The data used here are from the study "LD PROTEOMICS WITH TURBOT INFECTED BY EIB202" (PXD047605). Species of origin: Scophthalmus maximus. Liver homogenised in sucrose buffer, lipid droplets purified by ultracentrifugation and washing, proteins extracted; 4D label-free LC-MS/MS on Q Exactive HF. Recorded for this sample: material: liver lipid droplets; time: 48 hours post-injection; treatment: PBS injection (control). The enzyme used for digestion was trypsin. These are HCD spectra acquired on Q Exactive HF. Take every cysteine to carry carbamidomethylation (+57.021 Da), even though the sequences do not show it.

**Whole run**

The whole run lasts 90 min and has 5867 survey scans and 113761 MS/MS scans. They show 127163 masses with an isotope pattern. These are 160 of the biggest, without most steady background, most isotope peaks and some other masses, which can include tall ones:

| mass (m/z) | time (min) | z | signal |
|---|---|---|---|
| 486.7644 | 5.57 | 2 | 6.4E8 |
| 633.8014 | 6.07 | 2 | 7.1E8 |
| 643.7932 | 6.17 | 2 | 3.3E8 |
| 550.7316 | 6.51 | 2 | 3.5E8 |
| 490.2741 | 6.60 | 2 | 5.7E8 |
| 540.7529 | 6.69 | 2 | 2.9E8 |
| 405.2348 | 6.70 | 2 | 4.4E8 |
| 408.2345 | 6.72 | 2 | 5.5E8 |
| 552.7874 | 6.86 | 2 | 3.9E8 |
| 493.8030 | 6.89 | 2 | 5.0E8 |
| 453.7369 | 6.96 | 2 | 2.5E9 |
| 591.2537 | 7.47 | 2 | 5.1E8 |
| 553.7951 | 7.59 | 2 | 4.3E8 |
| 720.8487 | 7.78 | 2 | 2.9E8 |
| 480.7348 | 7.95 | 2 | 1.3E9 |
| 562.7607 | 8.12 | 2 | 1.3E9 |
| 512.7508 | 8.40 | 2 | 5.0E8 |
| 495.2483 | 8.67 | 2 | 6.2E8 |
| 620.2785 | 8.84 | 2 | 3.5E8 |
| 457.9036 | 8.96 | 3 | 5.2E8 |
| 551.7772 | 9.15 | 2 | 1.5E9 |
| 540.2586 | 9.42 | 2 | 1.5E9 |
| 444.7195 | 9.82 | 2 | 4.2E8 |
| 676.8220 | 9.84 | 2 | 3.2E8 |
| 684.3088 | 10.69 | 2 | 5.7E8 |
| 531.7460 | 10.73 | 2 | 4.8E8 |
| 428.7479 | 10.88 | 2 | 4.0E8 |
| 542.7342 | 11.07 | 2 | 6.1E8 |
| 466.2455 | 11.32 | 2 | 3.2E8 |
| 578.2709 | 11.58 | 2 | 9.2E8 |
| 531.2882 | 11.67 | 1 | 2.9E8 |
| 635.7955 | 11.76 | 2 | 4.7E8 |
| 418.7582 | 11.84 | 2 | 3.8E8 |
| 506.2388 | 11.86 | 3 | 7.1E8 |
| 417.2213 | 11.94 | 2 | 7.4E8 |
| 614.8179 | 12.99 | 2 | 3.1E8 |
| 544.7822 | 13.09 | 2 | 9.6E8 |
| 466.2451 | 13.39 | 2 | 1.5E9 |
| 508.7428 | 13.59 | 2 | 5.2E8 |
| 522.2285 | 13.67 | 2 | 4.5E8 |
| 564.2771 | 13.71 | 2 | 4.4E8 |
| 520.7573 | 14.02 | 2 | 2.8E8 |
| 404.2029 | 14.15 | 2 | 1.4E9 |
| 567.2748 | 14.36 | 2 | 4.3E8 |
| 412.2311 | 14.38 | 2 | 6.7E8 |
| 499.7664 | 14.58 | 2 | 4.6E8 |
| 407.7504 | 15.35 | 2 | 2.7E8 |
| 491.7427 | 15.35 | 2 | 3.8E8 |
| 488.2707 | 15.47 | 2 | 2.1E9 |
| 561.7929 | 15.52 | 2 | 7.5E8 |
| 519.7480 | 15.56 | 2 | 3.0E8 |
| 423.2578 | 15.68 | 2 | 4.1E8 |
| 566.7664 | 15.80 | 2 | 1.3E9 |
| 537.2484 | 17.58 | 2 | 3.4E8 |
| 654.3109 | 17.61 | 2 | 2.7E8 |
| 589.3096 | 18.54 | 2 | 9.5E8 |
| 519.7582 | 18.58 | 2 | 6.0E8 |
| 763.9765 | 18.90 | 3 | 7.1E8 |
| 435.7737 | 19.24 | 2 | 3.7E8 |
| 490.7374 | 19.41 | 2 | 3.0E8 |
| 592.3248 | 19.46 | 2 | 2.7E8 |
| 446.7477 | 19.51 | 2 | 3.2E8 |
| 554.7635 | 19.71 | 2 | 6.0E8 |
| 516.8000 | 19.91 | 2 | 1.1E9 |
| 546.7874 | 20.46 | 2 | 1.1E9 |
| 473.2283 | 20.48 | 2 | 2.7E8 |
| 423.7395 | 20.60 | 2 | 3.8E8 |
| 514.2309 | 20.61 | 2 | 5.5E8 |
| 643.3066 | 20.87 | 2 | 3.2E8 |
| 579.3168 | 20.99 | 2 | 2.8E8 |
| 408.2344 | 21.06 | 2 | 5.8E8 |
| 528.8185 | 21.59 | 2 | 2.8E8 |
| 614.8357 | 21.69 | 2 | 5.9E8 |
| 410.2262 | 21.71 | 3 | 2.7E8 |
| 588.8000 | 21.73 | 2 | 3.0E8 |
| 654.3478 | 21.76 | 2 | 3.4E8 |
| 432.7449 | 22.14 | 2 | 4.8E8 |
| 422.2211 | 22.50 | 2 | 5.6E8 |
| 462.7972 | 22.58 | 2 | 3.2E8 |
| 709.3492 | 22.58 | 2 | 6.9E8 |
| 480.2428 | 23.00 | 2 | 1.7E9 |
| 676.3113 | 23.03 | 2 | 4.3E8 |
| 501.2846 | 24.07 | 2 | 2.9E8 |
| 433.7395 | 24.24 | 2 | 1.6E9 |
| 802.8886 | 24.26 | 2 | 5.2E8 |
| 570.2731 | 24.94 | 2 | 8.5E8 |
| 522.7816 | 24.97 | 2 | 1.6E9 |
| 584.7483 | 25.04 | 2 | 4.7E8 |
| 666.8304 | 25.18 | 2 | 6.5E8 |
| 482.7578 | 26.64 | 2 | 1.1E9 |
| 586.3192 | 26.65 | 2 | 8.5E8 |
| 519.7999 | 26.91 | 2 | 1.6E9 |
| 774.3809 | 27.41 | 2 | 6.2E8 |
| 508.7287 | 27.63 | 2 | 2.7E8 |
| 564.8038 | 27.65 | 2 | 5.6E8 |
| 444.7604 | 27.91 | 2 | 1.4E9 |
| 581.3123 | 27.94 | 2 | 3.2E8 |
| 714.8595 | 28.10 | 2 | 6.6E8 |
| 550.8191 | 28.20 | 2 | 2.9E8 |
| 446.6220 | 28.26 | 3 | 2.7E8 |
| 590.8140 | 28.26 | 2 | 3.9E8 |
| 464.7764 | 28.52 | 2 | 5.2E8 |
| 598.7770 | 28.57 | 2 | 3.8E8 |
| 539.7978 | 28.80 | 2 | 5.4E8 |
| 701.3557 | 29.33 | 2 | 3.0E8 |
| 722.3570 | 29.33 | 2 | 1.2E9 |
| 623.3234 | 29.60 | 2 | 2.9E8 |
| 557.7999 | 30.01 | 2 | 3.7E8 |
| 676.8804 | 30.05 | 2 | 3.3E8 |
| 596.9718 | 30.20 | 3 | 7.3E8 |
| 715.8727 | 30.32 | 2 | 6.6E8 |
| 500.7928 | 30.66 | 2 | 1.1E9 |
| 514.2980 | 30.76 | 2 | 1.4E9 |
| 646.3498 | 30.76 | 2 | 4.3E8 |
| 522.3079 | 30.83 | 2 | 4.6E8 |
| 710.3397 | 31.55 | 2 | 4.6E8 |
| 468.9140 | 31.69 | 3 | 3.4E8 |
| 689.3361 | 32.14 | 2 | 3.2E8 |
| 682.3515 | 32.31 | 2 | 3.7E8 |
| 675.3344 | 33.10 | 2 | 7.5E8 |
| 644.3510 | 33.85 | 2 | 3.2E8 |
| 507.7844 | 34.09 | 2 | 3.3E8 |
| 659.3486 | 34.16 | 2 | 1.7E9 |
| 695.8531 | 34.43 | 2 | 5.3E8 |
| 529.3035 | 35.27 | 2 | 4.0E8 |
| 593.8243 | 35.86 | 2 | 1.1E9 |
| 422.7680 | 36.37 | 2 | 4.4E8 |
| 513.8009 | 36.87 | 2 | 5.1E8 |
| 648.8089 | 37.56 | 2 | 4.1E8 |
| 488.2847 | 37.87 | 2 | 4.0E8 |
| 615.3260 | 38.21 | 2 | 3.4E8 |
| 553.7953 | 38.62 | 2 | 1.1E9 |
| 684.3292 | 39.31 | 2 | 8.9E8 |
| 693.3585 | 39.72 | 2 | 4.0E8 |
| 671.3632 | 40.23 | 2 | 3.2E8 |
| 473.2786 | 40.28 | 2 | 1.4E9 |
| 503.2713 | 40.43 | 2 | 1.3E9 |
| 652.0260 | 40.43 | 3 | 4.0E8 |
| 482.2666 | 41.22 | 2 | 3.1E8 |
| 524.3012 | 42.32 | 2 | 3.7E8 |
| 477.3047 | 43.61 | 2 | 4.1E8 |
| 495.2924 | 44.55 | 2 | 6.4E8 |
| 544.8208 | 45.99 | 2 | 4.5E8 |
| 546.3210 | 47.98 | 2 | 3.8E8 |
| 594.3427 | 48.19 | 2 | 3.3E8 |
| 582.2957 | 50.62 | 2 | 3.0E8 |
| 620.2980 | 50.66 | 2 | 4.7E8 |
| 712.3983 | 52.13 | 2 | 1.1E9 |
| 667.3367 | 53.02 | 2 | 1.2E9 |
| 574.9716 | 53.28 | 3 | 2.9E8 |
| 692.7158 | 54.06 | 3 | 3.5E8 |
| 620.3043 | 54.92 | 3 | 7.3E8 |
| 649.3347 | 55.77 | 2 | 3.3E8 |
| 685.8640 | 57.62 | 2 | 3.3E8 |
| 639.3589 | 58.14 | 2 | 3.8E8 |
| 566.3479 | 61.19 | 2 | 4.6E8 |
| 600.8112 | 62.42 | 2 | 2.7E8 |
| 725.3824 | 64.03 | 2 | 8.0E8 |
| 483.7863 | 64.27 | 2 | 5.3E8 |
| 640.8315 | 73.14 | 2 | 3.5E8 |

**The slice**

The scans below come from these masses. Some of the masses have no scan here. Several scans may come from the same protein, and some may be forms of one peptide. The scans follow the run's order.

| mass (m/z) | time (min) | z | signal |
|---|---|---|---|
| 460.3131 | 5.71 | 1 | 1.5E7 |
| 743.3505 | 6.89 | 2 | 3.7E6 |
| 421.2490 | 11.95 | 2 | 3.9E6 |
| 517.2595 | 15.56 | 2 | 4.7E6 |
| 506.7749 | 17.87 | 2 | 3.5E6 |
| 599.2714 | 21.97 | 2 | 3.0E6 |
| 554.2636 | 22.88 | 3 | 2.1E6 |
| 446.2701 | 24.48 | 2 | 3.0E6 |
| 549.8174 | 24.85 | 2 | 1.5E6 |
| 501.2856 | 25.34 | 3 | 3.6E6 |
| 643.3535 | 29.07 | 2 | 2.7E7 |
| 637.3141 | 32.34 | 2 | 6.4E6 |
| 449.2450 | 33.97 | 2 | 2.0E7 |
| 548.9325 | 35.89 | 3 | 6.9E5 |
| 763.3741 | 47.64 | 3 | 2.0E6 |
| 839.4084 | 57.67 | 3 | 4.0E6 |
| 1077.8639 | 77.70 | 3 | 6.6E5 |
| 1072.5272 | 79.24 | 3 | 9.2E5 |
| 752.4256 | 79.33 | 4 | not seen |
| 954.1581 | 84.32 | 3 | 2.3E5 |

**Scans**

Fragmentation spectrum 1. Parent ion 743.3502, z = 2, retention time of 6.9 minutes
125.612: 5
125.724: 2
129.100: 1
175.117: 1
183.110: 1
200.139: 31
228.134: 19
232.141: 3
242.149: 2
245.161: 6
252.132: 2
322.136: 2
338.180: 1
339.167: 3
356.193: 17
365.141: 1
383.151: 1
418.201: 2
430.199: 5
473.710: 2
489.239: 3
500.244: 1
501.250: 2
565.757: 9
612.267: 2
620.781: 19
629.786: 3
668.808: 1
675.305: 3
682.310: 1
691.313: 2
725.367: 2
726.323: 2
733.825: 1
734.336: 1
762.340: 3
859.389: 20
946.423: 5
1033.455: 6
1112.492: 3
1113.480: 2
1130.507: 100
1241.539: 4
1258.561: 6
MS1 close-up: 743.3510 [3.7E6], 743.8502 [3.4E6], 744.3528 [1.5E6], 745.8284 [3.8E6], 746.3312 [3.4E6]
Assignments: 175.117 [y1 +R] | 232.141 [y2 +G] | 418.201 [y4 +GE] | 489.239 [y5 +A] | 675.305 [y7 +GE] | 762.340 [y8 +S] | 859.389 [y9 +P] | 430.199 [y9 2+] | 946.423 [y10 +S] | 473.710 [y10 2+] | 1033.455 [y11 +S] | 1130.507 [y12 +P] | 565.757 [y12 2+] | 1258.561 [y13 +Q] | 629.786 [y13 2+] | 228.134 [b2 +NI] | 356.193 [b3 +Q] | 1112.492 [y12-H2O] | 1113.480 [y12-NH3] | 1241.539 [y13-NH3] | 620.781 [y13-H2O 2+] | 338.180 [b3-H2O] | 339.167 [b3-NH3] | 200.139 [a2] | 242.149 [internal-IQ]
Putative IDs:
1) NIQPSSPSGEAGEGR (99%)
Protein: 2-oxoglutarate dehydrogenase complex component E1 (F2P81_020253, A0A6A4S8P2)

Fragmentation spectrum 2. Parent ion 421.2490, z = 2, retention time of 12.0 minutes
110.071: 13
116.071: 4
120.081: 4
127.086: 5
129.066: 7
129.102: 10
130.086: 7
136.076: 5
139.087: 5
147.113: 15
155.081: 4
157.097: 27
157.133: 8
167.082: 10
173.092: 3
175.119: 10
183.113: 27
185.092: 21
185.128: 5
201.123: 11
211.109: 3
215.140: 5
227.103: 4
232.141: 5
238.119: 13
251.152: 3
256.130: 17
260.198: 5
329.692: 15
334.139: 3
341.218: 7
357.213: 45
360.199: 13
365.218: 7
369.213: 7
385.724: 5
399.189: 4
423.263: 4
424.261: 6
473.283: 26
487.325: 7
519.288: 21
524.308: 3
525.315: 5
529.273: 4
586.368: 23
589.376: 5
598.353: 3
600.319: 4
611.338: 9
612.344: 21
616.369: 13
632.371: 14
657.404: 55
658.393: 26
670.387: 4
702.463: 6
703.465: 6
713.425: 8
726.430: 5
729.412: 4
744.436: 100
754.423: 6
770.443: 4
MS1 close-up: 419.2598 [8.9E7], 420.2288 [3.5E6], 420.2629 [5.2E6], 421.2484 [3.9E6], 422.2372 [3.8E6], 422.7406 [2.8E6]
Assignments: 175.119 [y1 +R] | 232.141 [y2 +G] | 360.199 [y3 +Q] | 473.283 [y4 +L] | 586.368 [y5 +L] | 657.404 [y6 +A] | 744.436 [y7 +S] | 185.092 [b2 +PS] | 256.130 [b3 +A] | 369.213 [b4 +L] | 726.430 [y7-H2O] | 167.082 [b2-H2O] | 238.119 [b3-H2O] | 157.097 [a2] | 341.218 [a4] | 157.133 [internal-AL-CO] | 185.128 [internal-AL]
Putative IDs:
1) PSALLQGR (99%)
Protein: 2-oxoglutarate dehydrogenase complex component E1 (F2P81_020253, A0A6A4S8P2)

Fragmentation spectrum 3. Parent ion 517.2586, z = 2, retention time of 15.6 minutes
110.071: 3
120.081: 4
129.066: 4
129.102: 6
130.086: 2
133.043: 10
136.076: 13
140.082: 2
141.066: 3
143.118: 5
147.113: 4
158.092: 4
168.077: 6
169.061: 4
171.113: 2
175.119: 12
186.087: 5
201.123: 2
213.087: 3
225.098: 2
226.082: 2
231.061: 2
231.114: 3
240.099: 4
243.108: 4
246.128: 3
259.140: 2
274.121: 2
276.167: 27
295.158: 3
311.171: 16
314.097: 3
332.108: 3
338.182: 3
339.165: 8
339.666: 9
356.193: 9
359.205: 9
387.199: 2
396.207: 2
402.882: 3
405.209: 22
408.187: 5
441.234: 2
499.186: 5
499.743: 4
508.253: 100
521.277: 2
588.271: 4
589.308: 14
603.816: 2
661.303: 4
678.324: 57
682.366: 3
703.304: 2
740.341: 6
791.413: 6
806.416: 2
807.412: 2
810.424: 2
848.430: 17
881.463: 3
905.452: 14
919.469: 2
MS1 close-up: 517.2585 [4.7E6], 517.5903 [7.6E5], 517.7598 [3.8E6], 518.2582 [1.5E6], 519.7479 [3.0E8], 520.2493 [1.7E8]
Assignments: 175.119 [y1 +R] | 276.167 [y2 +T] | 405.209 [y3 +E] | 678.324 [y5 +CL] | 339.666 [y5 2+] | 791.413 [y6 +L] | 396.207 [y6 2+] | 848.430 [y7 +G] | 905.452 [y8 +G] | 186.087 [b2 +QG] | 243.108 [b3 +G] | 356.193 [b4 +L] | 259.140 [y2-NH3] | 387.199 [y3-H2O] | 661.303 [y5-NH3] | 168.077 [b2-H2O] | 169.061 [b2-NH3] | 225.098 [b3-H2O] | 226.082 [b3-NH3] | 338.182 [b4-H2O] | 339.165 [b4-NH3] | 740.341 [b7-H2O] | 158.092 [a2] | 508.253 [precursor-H2O 2+] | 143.118 [internal-GL-CO] | 171.113 [internal-GL] | 246.128 [internal-LC-CO] | 274.121 [internal-LC] | 133.043 [imm(C(cam))]
Putative IDs:
1) QGGLCLETR (99%)
Protein: Polypeptide N-acetylgalactosaminyltransferase (GALNT16, A0A8D3CT03)

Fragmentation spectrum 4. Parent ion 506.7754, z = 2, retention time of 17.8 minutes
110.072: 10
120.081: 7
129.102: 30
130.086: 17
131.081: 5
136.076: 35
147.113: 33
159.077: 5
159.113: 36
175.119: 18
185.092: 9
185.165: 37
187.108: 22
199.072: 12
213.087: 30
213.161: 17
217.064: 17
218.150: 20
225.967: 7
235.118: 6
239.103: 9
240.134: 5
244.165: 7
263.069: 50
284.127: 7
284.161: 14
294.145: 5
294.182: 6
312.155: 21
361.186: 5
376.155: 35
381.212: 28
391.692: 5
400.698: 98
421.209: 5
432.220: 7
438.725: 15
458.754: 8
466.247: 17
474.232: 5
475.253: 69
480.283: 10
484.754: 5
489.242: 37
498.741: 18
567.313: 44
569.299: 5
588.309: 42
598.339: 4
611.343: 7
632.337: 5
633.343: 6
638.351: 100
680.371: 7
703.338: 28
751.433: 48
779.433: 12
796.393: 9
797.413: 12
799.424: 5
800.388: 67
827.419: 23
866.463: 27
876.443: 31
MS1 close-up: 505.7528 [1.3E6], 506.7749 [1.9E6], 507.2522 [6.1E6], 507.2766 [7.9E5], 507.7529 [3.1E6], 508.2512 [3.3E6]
Assignments: 175.119 [y1 +R] | 361.186 [y3 +AD] | 432.220 [y4 +A] | 489.242 [y5 +G] | 588.309 [y6 +V] | 703.338 [y7 +D] | 800.388 [y8 +P] | 400.698 [y8 2+] | 213.161 [b2 +LV] | 391.692 [y8-H2O 2+] | 185.165 [a2] | 312.155 [internal-VPD]
Putative IDs:
1) LVPDVGAADR (99%)
Protein: 2-oxoglutarate dehydrogenase complex component E1 (F2P81_020253, A0A6A4S8P2)

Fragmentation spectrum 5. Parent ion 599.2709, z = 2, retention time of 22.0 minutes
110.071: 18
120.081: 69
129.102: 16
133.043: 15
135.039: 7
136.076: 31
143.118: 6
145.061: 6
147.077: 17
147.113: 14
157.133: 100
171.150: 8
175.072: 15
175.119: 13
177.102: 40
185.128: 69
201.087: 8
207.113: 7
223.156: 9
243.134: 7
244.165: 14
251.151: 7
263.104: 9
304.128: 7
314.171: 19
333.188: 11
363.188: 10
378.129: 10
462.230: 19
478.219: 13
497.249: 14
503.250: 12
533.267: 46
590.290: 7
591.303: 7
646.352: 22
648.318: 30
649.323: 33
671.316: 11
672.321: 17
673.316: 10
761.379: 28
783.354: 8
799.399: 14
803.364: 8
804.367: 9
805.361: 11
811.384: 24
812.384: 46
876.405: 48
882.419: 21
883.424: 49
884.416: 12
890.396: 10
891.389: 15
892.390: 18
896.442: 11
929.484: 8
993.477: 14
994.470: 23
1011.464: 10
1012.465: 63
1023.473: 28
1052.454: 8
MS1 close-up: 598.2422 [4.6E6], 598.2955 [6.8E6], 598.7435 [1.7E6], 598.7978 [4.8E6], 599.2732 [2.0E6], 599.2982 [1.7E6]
Assignments: 175.119 [y1 +R] | 333.188 [y3 +GT] | 462.230 [y4 +E] | 533.267 [y5 +A] | 646.352 [y6 +L] | 761.379 [y7 +D] | 876.405 [y8 +D] | 1023.473 [y9 +F] | 175.072 [b2 +SS] | 304.128 [b3-H2O] | 147.077 [a2] | 378.129 [internal-FDD] | 120.081 [imm(F)]
Putative IDs:
1) SSFDDLAEGTR (99%)
Protein: 2-oxoglutarate dehydrogenase complex component E1 (F2P81_020253, A0A6A4S8P2)
Probably mixed in: ALEAYGLDSEK, charge 2, m/z 598.30; its peaks: 147.113 [y1] | 185.128 [b2] | 314.171 [b3] | 363.188 [y3] | 648.318 [y6] | 811.384 [y7] | 882.419 [y8] | 1011.464 [y9]

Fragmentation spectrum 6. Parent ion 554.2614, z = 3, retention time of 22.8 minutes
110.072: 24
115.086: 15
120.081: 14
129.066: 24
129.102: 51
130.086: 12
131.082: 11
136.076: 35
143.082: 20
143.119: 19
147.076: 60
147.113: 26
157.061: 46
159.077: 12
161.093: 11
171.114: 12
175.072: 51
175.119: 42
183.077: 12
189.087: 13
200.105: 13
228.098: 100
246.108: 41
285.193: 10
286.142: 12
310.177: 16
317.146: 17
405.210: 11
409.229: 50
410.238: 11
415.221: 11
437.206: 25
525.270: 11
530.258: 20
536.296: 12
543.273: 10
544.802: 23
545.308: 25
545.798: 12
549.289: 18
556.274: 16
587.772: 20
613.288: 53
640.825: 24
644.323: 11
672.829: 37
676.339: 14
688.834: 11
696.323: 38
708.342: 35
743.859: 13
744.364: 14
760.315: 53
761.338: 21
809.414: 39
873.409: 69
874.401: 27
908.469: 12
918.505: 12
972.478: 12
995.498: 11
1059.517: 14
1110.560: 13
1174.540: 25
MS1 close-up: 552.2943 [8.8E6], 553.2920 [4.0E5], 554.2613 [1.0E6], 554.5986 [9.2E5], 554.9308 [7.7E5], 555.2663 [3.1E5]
Assignments: 175.119 [y1 +R] | 409.229 [y3 +PH] | 556.274 [y4 +M[+15.9949]] | 613.288 [y5 +G] | 760.315 [y6 +M[+15.9949]] | 873.409 [y7 +I] | 437.206 [y7 2+] | 972.478 [y8 +V] | 1059.517 [y9 +S] | 530.258 [y9 2+] | 1174.540 [y10 +D] | 587.772 [y10 2+] | 672.829 [y12 2+ +GI] | 708.342 [y13 2+ +A] | 743.859 [y14 2+ +A] | 175.072 [b2 +SS] | 246.108 [b3 +A] | 317.146 [b4 +A] | 549.289 [y5-CH4SO] | 696.323 [y6-CH4SO] | 809.414 [y7-CH4SO] | 405.210 [y7-CH4SO 2+] | 640.825 [y12-CH4SO 2+] | 157.061 [b2-H2O] | 228.098 [b3-H2O] | 147.076 [a2] | 115.086 [internal-AA-CO] | 129.066 [internal-AG] | 131.082 [internal-SA-CO] | 143.082 [internal-AA] | 143.119 [internal-GI-CO] | 159.077 [internal-SA] | 171.114 [internal-GI] | 200.105 [internal-AAG] | 286.142 [internal-GID] | 415.221 [internal-IDSV] | 110.072 [imm(H)] | 744.364 [y14 2+ isotope]
Putative IDs:
1) SSAAGIDSVIM[+15.9949]GM[+15.9949]PHR (90%)
Protein: 2-oxoglutarate dehydrogenase complex component E1 (F2P81_020253, A0A6A4S8P2)

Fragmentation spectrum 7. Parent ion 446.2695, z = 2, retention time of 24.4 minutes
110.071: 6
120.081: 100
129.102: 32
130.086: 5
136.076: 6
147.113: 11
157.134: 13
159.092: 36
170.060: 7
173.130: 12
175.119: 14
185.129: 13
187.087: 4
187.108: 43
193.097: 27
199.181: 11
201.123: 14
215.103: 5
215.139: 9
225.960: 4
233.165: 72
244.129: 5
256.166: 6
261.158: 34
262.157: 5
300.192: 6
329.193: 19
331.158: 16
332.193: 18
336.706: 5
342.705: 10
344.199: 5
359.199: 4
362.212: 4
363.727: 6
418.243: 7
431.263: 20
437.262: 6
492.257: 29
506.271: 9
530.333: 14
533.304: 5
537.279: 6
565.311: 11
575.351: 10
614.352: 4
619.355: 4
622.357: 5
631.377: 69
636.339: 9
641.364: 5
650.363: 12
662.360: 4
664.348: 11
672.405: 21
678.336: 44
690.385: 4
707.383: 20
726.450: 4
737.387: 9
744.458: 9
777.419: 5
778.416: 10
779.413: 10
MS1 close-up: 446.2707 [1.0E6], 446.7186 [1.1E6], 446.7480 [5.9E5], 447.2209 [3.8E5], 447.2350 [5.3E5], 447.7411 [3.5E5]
Assignments: 147.113 [y1 +K] | 332.193 [y3 +AN] | 431.263 [y4 +V] | 530.333 [y5 +V] | 744.458 [y7 +LT] | 261.158 [b2 +FL] | 362.212 [b3 +T] | 631.377 [b6 +VVA] | 129.102 [y1-H2O] | 130.086 [y1-NH3] | 244.129 [y2-NH3] | 614.352 [y6-NH3] | 726.450 [y7-H2O] | 363.727 [y7-H2O 2+] | 344.199 [b3-H2O] | 233.165 [a2] | 437.262 [precursor-H2O 2+] | 173.130 [internal-TV-CO] | 201.123 [internal-TV] | 215.139 [internal-LT] | 300.192 [internal-TVV] | 120.081 [imm(F)]
Putative IDs:
1) FLTVVANK (99%)
Protein: 2-oxoglutarate dehydrogenase complex component E1 (F2P81_020253, A0A6A4S8P2)
Probably mixed in: LAAAFGVSR, charge 2, m/z 446.26; its peaks: 175.119 [y1] | 185.129 [b2] | 256.166 [b3] | 418.243 [y4] | 565.311 [y5] | 707.383 [y7]

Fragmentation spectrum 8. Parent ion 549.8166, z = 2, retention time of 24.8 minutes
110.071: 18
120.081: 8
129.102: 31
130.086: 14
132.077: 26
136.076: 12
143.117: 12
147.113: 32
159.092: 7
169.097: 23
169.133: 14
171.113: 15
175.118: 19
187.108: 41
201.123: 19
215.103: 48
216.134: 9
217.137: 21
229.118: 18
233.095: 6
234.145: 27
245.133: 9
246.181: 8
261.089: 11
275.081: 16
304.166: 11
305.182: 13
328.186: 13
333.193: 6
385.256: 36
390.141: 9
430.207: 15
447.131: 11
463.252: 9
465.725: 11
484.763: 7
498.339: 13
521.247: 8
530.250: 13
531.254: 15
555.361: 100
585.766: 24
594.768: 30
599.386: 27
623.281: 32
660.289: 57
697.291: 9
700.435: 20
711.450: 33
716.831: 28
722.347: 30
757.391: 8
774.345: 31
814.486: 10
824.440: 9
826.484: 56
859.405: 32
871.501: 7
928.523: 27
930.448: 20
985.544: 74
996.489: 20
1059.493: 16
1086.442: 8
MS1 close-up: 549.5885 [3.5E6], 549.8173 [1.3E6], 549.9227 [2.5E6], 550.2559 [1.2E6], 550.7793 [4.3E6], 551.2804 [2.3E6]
Assignments: 175.118 [y1 +R] | 385.256 [y3 +PL] | 498.339 [y4 +L] | 599.386 [y5 +T] | 700.435 [y6 +T] | 814.486 [y7 +N] | 871.501 [y8 +G] | 928.523 [y9 +G] | 985.544 [y10 +G] | 171.113 [b2 +IG] | 484.763 [y10-NH3 2+] | 143.117 [a2]
Putative IDs:
1) IGGGNTTLPLR (99%)
Protein: 2-oxoglutarate dehydrogenase complex component E1 (F2P81_020253, A0A6A4S8P2)

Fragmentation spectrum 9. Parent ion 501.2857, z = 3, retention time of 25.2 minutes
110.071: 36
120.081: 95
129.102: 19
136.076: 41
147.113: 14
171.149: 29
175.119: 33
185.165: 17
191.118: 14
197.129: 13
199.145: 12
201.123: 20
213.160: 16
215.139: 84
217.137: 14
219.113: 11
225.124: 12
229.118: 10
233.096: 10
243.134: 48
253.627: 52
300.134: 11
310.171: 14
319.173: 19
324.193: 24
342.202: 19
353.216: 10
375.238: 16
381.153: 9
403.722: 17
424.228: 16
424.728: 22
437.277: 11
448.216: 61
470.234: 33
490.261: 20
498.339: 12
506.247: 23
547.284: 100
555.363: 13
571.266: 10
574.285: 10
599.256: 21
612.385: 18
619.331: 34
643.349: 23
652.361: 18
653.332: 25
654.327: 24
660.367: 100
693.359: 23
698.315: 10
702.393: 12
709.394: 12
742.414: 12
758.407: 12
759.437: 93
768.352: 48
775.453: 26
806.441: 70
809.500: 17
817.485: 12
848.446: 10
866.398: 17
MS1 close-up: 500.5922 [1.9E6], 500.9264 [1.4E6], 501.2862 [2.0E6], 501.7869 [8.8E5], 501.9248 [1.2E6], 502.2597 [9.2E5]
Assignments: 175.119 [y1 +R] | 809.500 [y7] | 652.361 [y11 2+] | 199.145 [b2 +VV] | 693.359 [b6] | 171.149 [a2] | 110.071 [imm(H)]
Putative IDs:
1) VVEDHLAVHTLIR (90%)
Protein: 2-oxoglutarate dehydrogenase complex component E1 (F2P81_020253, A0A6A4S8P2)
Probably mixed in: EIVLVEGSR, charge 2, m/z 501.29; its peaks: 243.134 [b2] | 319.173 [y3] | 342.202 [b3] | 448.216 [y4] | 547.284 [y5] | 660.367 [y6] | 759.437 [y7]

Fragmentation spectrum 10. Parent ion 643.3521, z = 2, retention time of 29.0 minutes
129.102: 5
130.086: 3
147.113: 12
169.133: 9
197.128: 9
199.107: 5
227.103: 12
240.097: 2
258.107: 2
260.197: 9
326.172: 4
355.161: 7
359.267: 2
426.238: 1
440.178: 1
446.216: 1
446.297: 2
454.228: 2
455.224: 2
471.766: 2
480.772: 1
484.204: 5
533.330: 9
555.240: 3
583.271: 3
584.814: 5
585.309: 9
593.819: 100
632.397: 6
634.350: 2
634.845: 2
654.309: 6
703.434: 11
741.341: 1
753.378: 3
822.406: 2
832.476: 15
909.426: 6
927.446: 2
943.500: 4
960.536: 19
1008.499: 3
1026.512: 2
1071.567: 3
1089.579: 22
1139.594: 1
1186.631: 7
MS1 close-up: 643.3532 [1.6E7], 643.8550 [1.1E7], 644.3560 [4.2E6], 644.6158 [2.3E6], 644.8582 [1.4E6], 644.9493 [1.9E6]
Assignments: 147.113 [y1 +K] | 260.197 [y2 +L] | 359.267 [y3 +V] | 446.297 [y4 +S] | 533.330 [y5 +S] | 632.397 [y6 +V] | 703.434 [y7 +A] | 832.476 [y8 +E] | 960.536 [y9 +Q] | 480.772 [y9 2+] | 1089.579 [y10 +E] | 1186.631 [y11 +P] | 593.819 [y11 2+] | 197.128 [b2 +VP] | 326.172 [b3 +E] | 454.228 [b4 +Q] | 583.271 [b5 +E] | 654.309 [b6 +A] | 753.378 [b7 +V] | 927.446 [b9 +SS] | 1026.512 [b10 +V] | 1139.594 [b11 +L] | 129.102 [y1-H2O] | 130.086 [y1-NH3] | 471.766 [y9-H2O 2+] | 1071.567 [y10-H2O] | 584.814 [y11-H2O 2+] | 585.309 [y11-NH3 2+] | 822.406 [b8-H2O] | 909.426 [b9-H2O] | 1008.499 [b10-H2O] | 169.133 [a2] | 426.238 [a4] | 634.350 [precursor-H2O 2+] | 634.845 [precursor-NH3 2+] | 199.107 [internal-PE-CO] | 227.103 [internal-PE] | 240.097 [internal-EQ-H2O] | 258.107 [internal-EQ] | 355.161 [internal-PEQ] | 484.204 [internal-PEQE] | 555.240 [internal-PEQEA]
Putative IDs:
1) VPEQEAVSSVLK (99%)
Protein: Polypeptide N-acetylgalactosaminyltransferase (GALNT16, A0A8D3CT03)

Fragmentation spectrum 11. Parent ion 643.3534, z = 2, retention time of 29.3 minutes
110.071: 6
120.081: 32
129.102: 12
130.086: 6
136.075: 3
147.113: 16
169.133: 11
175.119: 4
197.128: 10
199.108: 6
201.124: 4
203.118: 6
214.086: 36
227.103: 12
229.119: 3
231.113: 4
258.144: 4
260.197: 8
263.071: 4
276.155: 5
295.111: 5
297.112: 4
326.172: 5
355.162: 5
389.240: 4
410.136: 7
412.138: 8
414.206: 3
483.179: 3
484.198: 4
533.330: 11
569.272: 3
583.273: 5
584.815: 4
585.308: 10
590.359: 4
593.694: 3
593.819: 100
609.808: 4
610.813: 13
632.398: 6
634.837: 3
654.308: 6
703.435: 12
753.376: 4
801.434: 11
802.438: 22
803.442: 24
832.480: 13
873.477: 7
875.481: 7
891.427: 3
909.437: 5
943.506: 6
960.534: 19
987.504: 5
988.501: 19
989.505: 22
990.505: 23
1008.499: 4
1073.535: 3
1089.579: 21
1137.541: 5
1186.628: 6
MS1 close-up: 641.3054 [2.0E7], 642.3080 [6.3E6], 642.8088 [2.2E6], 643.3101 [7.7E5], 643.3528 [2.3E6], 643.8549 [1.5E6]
The same precursor as scan 10 and at about the same time. Recurring here: that scan's y5, y6, y7, y8, y9, y10, y11 and y11 2+.
Assignments: 147.113 [y1 +K] | 260.197 [y2 +L] | 533.330 [y5 +SSV] | 632.398 [y6 +V] | 703.435 [y7 +A] | 832.480 [y8 +E] | 960.534 [y9 +Q] | 1089.579 [y10 +E] | 1186.628 [y11 +P] | 593.819 [y11 2+] | 197.128 [b2 +VP] | 326.172 [b3 +E] | 583.273 [b5 +QE] | 654.308 [b6 +A] | 753.376 [b7 +V] | 129.102 [y1-H2O] | 130.086 [y1-NH3] | 943.506 [y9-NH3] | 584.815 [y11-H2O 2+] | 585.308 [y11-NH3 2+] | 909.437 [b9-H2O] | 1008.499 [b10-H2O] | 169.133 [a2] | 634.837 [precursor-NH3 2+] | 199.108 [internal-PE-CO] | 227.103 [internal-PE] | 258.144 [internal-AVS] | 355.162 [internal-PEQ]
Putative IDs:
1) VPEQEAVSSVLK (99%)
Protein: Polypeptide N-acetylgalactosaminyltransferase (GALNT16, A0A8D3CT03)

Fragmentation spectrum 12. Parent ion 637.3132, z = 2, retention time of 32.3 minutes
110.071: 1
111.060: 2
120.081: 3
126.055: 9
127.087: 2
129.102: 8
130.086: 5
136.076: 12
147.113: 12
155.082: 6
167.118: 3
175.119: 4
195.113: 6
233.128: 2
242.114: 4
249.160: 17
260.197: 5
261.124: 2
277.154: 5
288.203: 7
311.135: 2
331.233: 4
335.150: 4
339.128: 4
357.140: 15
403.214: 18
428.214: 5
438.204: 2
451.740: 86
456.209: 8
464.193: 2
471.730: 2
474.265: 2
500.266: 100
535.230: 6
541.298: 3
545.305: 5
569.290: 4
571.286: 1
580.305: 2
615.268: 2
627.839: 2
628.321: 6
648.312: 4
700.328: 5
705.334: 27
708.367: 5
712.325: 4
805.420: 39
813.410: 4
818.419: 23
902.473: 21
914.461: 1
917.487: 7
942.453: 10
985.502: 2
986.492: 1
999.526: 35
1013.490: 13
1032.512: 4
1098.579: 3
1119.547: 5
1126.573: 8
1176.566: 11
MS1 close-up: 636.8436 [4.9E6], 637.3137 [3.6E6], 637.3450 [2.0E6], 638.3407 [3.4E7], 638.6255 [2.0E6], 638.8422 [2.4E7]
Assignments: 175.119 [y1 +R] | 335.150 [y2 +C] | 464.193 [y3 +E] | 535.230 [y4 +A] | 648.312 [y5 +L] | 705.334 [y6 +G] | 818.419 [y7 +L] | 917.487 [y8 +V] | 1032.512 [y9 +D] | 1119.547 [y10 +S] | 1176.566 [y11 +G] | 155.082 [b2 +PG] | 242.114 [b3 +S] | 357.140 [b4 +D] | 456.209 [b5 +V] | 569.290 [b6 +L] | 339.128 [b4-H2O] | 127.087 [a2] | 428.214 [a5] | 541.298 [a6]
Putative IDs:
1) PGSDVLGLAECR (99%)
Protein: Polypeptide N-acetylgalactosaminyltransferase (GALNT16, A0A8D3CT03)

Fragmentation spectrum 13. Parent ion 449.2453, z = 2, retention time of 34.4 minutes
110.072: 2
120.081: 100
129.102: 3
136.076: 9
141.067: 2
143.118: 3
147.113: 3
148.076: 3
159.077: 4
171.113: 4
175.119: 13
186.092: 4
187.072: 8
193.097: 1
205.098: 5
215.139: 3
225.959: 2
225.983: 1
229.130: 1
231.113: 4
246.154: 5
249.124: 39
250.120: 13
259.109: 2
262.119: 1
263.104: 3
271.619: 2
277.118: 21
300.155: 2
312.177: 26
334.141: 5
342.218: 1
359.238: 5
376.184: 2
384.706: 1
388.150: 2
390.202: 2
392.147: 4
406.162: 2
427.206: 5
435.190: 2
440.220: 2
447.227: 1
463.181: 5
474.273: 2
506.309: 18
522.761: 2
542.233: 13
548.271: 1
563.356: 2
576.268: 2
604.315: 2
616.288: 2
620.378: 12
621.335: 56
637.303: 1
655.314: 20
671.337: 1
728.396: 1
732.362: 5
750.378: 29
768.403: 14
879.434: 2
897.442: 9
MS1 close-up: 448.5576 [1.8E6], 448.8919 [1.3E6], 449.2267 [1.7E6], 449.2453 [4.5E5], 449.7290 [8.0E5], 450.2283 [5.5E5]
Assignments: 175.119 [y1 +R] | 246.154 [y2 +A] | 359.238 [y3 +L] | 506.309 [y4 +F] | 621.335 [y5 +D] | 229.130 [y2-NH3] | 342.218 [y3-NH3] | 604.315 [y5-NH3] | 263.104 [internal-DF] | 376.184 [internal-LDF] | 120.081 [imm(F)] | 136.076 [imm(Y)]
Putative IDs:
1) YLDFLAR (90%)
Protein: a variant or close relative of 2-oxoglutarate dehydrogenase complex component E1 (F2P81_020253, A0A6A4S8P2)

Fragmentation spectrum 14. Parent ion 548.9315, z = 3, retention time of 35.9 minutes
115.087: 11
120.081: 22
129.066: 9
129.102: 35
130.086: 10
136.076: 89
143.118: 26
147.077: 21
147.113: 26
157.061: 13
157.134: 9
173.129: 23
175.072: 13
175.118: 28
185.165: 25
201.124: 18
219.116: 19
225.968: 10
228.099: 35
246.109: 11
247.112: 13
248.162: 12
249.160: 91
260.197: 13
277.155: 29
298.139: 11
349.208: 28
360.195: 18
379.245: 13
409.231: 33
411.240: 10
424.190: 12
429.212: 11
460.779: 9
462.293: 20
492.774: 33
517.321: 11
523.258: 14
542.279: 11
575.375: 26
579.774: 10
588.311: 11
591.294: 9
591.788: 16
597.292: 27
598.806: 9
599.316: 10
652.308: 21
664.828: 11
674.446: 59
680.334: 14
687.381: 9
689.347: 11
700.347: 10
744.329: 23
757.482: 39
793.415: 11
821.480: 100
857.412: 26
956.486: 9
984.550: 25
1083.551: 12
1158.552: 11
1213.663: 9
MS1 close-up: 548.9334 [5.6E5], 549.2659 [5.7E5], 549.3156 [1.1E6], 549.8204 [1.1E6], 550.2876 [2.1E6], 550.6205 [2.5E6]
Against scan 6, the neutral mass is about 15.99 Da lighter. Shared peaks include that scan's b2, b3, y1 and y3. Moved by the same mass, divided by the ion's charge: scan 6's y5 to 597.292, y6 to 744.329, y7 to 857.412, y7 2+ to 429.212, y8 to 956.486.
Assignments: 175.118 [y1 +R] | 409.231 [y3 +PH] | 597.292 [y5 +GM] | 744.329 [y6 +M[+15.9949]] | 857.412 [y7 +I] | 429.212 [y7 2+] | 956.486 [y8 +V] | 1158.552 [y10 +DS] | 579.774 [y10 2+] | 664.828 [y12 2+ +GI] | 700.347 [y13 2+ +A] | 175.072 [b2 +SS] | 246.109 [b3 +A] | 680.334 [y6-CH4SO] | 793.415 [y7-CH4SO] | 157.061 [b2-H2O] | 228.099 [b3-H2O] | 147.077 [a2] | 360.195 [internal-VIM[+15.9949]]
Putative IDs:
1) SSAAGIDSVIM[+15.9949]GMPHR (95%)
Protein: 2-oxoglutarate dehydrogenase complex component E1 (F2P81_020253, A0A6A4S8P2)
Probably mixed in: LYM[+15.9949]VLITTK, charge 2, m/z 549.32; its peaks: 147.113 [y1] | 248.162 [y2] | 277.155 [b2] | 349.208 [y3] | 424.190 [b3] | 462.293 [y4] | 523.258 [b4] | 575.375 [y5] | 674.446 [y6] | 821.480 [y7] | 984.550 [y8]

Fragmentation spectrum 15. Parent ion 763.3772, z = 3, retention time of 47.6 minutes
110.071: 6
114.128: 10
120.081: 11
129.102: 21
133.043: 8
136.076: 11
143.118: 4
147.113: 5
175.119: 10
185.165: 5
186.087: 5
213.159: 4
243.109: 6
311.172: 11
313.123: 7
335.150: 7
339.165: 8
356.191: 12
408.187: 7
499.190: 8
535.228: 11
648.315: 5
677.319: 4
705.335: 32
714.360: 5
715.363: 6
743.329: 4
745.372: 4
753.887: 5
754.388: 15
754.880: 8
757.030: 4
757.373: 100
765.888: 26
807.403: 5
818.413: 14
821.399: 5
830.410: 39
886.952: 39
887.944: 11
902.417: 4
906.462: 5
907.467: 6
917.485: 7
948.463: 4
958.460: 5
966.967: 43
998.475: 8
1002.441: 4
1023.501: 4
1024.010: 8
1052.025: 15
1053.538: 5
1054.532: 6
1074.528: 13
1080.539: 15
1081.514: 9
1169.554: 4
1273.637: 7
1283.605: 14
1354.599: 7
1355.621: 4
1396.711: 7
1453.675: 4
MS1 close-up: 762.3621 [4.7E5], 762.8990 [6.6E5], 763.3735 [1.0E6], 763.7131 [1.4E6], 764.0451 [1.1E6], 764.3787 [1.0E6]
Against scan 12, this peptide measures about 1014.50 Da heavier. The peaks in common include that scan's y1, y2, y4, y5, y6, y7 and y8.
Assignments: 175.119 [y1 +R] | 335.150 [y2 +C] | 535.228 [y4 +AE] | 648.315 [y5 +L] | 705.335 [y6 +G] | 818.413 [y7 +L] | 917.485 [y8 +V] | 715.363 [y13 2+] | 765.888 [y14 2+ +T] | 830.410 [y15 2+ +E] | 886.952 [y16 2+ +L] | 966.967 [y17 2+ +C] | 1023.501 [y18 2+ +L] | 1052.025 [y19 2+ +G] | 1080.539 [y20 2+ +G] | 186.087 [b2 +QG] | 243.109 [b3 +G] | 356.191 [b4 +L] | 821.399 [y15-H2O 2+] | 958.460 [y17-NH3 2+] | 339.165 [b4-NH3] | 998.475 [b9-NH3] | 1354.599 [b13-NH3] | 677.319 [b13-H2O 2+] | 1453.675 [b14-NH3] | 757.373 [precursor-H2O 3+] | 185.165 [internal-VL-CO] | 213.159 [internal-VL] | 133.043 [imm(C(cam))] | 1024.010 [y18 2+ isotope]
Putative IDs:
1) QGGLCLETRPGSDVLGLAECR (99%)
Protein: Polypeptide N-acetylgalactosaminyltransferase (GALNT16, A0A8D3CT03)

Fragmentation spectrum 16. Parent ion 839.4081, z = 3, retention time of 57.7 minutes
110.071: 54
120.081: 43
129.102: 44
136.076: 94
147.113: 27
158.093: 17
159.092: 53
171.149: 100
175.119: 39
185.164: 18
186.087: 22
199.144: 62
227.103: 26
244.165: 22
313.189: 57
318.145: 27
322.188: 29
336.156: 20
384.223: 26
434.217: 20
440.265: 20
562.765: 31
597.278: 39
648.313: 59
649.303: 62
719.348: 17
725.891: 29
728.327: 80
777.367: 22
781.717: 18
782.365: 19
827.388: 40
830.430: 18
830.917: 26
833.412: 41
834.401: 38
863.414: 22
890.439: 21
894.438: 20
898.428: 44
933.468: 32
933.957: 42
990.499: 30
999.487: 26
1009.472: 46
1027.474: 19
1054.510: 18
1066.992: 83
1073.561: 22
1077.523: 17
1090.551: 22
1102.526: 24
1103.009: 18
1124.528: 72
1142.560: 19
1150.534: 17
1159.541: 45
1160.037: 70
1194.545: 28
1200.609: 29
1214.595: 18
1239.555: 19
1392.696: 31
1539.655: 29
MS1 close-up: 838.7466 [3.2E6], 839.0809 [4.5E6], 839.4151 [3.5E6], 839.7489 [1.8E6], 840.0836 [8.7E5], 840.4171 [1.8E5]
Assignments: 175.119 [y1 +R] | 434.217 [y3 +VC] | 597.278 [y4 +Y] | 728.327 [y5 +M] | 827.388 [y6 +V] | 898.428 [y7 +A] | 1027.474 [y8 +E] | 1124.528 [y9 +P] | 562.765 [y9 2+] | 1239.555 [y10 +D] | 1539.655 [y13 +NAD] | 1066.992 [y18 2+] | 1102.526 [y19 2+ +A] | 1159.541 [y20 2+ +N] | 199.144 [b2 +VV] | 313.189 [b3 +N] | 384.223 [b4 +A] | 1392.696 [b13] | 158.093 [y1-NH3] | 1009.472 [y8-H2O] | 1150.534 [y20-H2O 2+] | 171.149 [a2] | 833.412 [precursor-H2O 3+] | 186.087 [internal-NA] | 227.103 [internal-PE] | 110.071 [imm(H)] | 120.081 [imm(F)] | 136.076 [imm(Y)] | 1160.037 [y20 2+ isotope]
Putative IDs:
1) VVNAPIFHVNADDPEAVMYVCR (99%)
Protein: 2-oxoglutarate dehydrogenase complex component E1 (F2P81_020253, A0A6A4S8P2)

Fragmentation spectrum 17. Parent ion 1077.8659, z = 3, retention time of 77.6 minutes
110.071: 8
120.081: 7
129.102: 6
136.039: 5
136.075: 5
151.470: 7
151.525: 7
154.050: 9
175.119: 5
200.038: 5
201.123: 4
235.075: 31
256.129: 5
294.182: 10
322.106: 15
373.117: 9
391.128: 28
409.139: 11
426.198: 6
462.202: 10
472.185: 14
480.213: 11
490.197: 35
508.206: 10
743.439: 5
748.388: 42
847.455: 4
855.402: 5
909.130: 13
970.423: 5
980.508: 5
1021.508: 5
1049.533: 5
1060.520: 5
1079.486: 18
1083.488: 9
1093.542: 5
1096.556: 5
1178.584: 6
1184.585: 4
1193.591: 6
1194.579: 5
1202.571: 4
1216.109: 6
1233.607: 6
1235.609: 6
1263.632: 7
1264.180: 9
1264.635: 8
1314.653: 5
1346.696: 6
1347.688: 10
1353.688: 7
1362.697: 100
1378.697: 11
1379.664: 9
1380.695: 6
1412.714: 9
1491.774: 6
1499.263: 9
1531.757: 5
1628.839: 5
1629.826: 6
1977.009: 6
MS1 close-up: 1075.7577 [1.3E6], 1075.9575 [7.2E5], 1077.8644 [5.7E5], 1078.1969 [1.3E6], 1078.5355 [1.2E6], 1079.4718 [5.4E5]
Assignments: 294.182 [y2 +FK] | 748.388 [y6] | 847.455 [y7 +V] | 1021.508 [y9 +SS] | 1193.591 [y11 +TA] | 1378.697 [y13 +GQ] | 1491.774 [y14 +I] | 1628.839 [y15 +H] | 1049.533 [y19 2+] | 1178.584 [y21 2+ +EE] | 1263.632 [y23 2+ +GL] | 1362.697 [y25 2+ +PT] | 1499.263 [y28 2+ +SSV] | 235.075 [b2 +SM[+15.9949]] | 322.106 [b3 +S] | 409.139 [b4 +S] | 508.206 [b5 +V] | 1347.688 [b26 2+] | 129.102 [y1-H2O] | 1353.688 [y25-H2O 2+] | 391.128 [b4-H2O] | 490.197 [b5-H2O] | 1233.607 [b24-H2O 2+] | 480.213 [a5] | 256.129 [internal-PTG] | 110.071 [imm(H)] | 120.081 [imm(F)]
Putative IDs:
1) SM[+15.9949]SSVPTGLEEEVLQHIGQTASSVPLEDFK (99%)
Protein: 2-oxoglutarate dehydrogenase complex component E1 (F2P81_020253, A0A6A4S8P2)

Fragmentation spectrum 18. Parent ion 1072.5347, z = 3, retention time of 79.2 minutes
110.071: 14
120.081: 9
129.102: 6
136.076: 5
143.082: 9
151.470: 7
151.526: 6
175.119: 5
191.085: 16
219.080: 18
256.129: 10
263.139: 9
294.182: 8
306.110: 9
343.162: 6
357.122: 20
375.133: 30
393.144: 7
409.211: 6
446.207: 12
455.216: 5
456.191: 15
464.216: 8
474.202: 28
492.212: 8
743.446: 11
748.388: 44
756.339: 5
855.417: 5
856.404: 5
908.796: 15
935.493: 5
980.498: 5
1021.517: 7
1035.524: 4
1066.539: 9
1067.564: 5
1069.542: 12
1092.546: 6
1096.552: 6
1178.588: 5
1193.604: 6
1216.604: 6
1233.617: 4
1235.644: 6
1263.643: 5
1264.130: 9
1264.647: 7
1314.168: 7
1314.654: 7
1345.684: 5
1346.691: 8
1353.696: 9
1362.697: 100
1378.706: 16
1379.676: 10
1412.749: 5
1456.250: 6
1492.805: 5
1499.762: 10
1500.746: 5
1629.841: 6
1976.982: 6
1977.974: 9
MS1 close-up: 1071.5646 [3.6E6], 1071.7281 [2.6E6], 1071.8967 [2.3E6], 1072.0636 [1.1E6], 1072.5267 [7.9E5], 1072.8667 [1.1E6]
Compared with scan 17, the neutral mass is about 15.99 Da lighter. The peaks in common include that scan's y2, y6, y9, y11, y13, y21 2+, y23 2+ and y25 2+. Shifted by that mass: that scan's b2 to 219.080, b3 to 306.110, b4 to 393.144, b5 to 492.212.
Assignments: 294.182 [y2 +FK] | 409.211 [y3 +D] | 748.388 [y6 +PLE] | 1021.517 [y9 +SSV] | 1092.546 [y10 +A] | 1193.604 [y11 +T] | 1378.706 [y13 +GQ] | 935.493 [y17 2+] | 1178.588 [y21 2+] | 1263.643 [y23 2+ +GL] | 1314.168 [y24 2+ +T] | 1362.697 [y25 2+ +P] | 219.080 [b2 +SM] | 306.110 [b3 +S] | 393.144 [b4 +S] | 492.212 [b5 +V] | 129.102 [y1-H2O] | 1353.696 [y25-H2O 2+] | 375.133 [b4-H2O] | 474.202 [b5-H2O] | 191.085 [a2] | 464.216 [a5] | 1066.539 [precursor-H2O 3+] | 256.129 [internal-PTG] | 455.216 [internal-PLED] | 110.071 [imm(H)] | 120.081 [imm(F)]
Putative IDs:
1) SMSSVPTGLEEEVLQHIGQTASSVPLEDFK (99%)
Protein: 2-oxoglutarate dehydrogenase complex component E1 (F2P81_020253, A0A6A4S8P2)

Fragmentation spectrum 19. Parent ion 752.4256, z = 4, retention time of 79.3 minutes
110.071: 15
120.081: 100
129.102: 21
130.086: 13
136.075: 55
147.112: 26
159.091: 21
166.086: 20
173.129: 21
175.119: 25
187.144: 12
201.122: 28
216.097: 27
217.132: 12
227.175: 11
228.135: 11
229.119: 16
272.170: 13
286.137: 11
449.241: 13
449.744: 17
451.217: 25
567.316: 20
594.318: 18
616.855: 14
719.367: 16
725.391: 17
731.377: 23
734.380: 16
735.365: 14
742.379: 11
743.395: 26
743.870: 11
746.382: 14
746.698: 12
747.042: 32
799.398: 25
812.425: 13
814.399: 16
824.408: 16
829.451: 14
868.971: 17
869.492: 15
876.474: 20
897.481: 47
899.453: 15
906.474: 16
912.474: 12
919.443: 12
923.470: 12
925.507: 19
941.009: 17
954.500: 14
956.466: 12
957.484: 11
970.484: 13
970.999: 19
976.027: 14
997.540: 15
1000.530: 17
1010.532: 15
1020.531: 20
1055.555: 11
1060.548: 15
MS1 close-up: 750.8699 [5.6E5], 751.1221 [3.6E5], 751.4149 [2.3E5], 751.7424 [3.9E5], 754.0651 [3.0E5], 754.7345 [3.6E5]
Assignments: nothing assigned
Putative IDs: not identified

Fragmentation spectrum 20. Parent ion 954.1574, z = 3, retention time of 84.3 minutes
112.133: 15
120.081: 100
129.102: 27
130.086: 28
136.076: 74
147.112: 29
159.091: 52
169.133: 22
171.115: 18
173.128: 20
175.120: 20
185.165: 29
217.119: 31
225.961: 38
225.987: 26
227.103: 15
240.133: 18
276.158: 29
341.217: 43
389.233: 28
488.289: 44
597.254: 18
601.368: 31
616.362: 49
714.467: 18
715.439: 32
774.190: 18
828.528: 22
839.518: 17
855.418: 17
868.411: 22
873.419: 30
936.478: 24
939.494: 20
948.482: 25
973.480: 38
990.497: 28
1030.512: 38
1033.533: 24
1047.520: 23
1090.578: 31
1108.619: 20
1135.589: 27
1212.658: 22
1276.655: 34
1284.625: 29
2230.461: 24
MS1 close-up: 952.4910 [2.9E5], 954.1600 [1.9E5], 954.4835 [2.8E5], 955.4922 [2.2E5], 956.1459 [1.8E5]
Assignments: 147.112 [y1 +K] | 276.158 [y2 +E] | 389.233 [y3 +I] | 616.362 [y5 +NL] | 715.439 [y6 +V] | 828.528 [y7 +L] | 1090.578 [y9 +DM[+15.9949]] | 1276.655 [y10 +W] | 973.480 [y17 2+] | 341.217 [b3 +LVQ] | 488.289 [b4 +F] | 601.368 [b5 +L] | 714.467 [b6 +L] | 129.102 [y1-H2O] | 130.086 [y1-NH3] | 1212.658 [y10-CH4SO] | 185.165 [a2] | 948.482 [precursor-NH3 3+] | 120.081 [imm(F)] | 159.091 [imm(W)]
Putative IDs:
1) LVQFLLSNPTNDGGQWDM[+15.9949]LVNLIEK (99%)
Protein: Bleomycin hydrolase (BLMH, A0A8D3ECJ8)

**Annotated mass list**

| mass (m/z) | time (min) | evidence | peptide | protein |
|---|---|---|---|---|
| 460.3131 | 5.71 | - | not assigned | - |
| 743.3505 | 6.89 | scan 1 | NIQPSSPSGEAGEGR | 2-oxoglutarate dehydrogenase complex component E1 (A0A6A4S8P2) |
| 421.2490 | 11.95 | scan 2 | PSALLQGR | 2-oxoglutarate dehydrogenase complex component E1 (A0A6A4S8P2) |
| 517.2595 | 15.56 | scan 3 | QGGLCLETR | GALNT16 |
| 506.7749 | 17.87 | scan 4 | LVPDVGAADR | 2-oxoglutarate dehydrogenase complex component E1 (A0A6A4S8P2) |
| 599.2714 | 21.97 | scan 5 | SSFDDLAEGTR | 2-oxoglutarate dehydrogenase complex component E1 (A0A6A4S8P2) |
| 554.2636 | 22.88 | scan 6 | SSAAGIDSVIM[+15.9949]GM[+15.9949]PHR | 2-oxoglutarate dehydrogenase complex component E1 (A0A6A4S8P2) |
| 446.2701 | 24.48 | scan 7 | FLTVVANK | 2-oxoglutarate dehydrogenase complex component E1 (A0A6A4S8P2) |
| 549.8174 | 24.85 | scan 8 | IGGGNTTLPLR | 2-oxoglutarate dehydrogenase complex component E1 (A0A6A4S8P2) |
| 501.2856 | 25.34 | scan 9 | VVEDHLAVHTLIR | 2-oxoglutarate dehydrogenase complex component E1 (A0A6A4S8P2) |
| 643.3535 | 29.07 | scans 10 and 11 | VPEQEAVSSVLK | GALNT16 |
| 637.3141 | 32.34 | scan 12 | PGSDVLGLAECR | GALNT16 |
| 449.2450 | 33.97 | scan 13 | YLDFLAR | a variant or close relative of 2-oxoglutarate dehydrogenase complex component E1 (A0A6A4S8P2) |
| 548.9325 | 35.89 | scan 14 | SSAAGIDSVIM[+15.9949]GMPHR | 2-oxoglutarate dehydrogenase complex component E1 (A0A6A4S8P2) |
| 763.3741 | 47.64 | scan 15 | QGGLCLETRPGSDVLGLAECR | GALNT16 |
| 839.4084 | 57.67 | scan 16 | VVNAPIFHVNADDPEAVMYVCR | 2-oxoglutarate dehydrogenase complex component E1 (A0A6A4S8P2) |
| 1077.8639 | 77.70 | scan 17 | SM[+15.9949]SSVPTGLEEEVLQHIGQTASSVPLEDFK | 2-oxoglutarate dehydrogenase complex component E1 (A0A6A4S8P2) |
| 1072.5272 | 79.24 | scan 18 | SMSSVPTGLEEEVLQHIGQTASSVPLEDFK | 2-oxoglutarate dehydrogenase complex component E1 (A0A6A4S8P2) |
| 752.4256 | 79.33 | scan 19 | not assigned | - |
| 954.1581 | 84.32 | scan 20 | LVQFLLSNPTNDGGQWDM[+15.9949]LVNLIEK | BLMH |

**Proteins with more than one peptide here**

- Scans 1, 2, 4, 5, 6, 7, 8, 9, 13, 14, 16, 17 and 18: 11 peptides of 2-oxoglutarate dehydrogenase complex component E1 (F2P81_020253, A0A6A4S8P2) or of its close relatives.
- Scans 3, 10, 11, 12 and 15: 4 peptides of Polypeptide N-acetylgalactosaminyltransferase (GALNT16, A0A8D3CT03). These scans cover residues 427-459 of its 541 residues.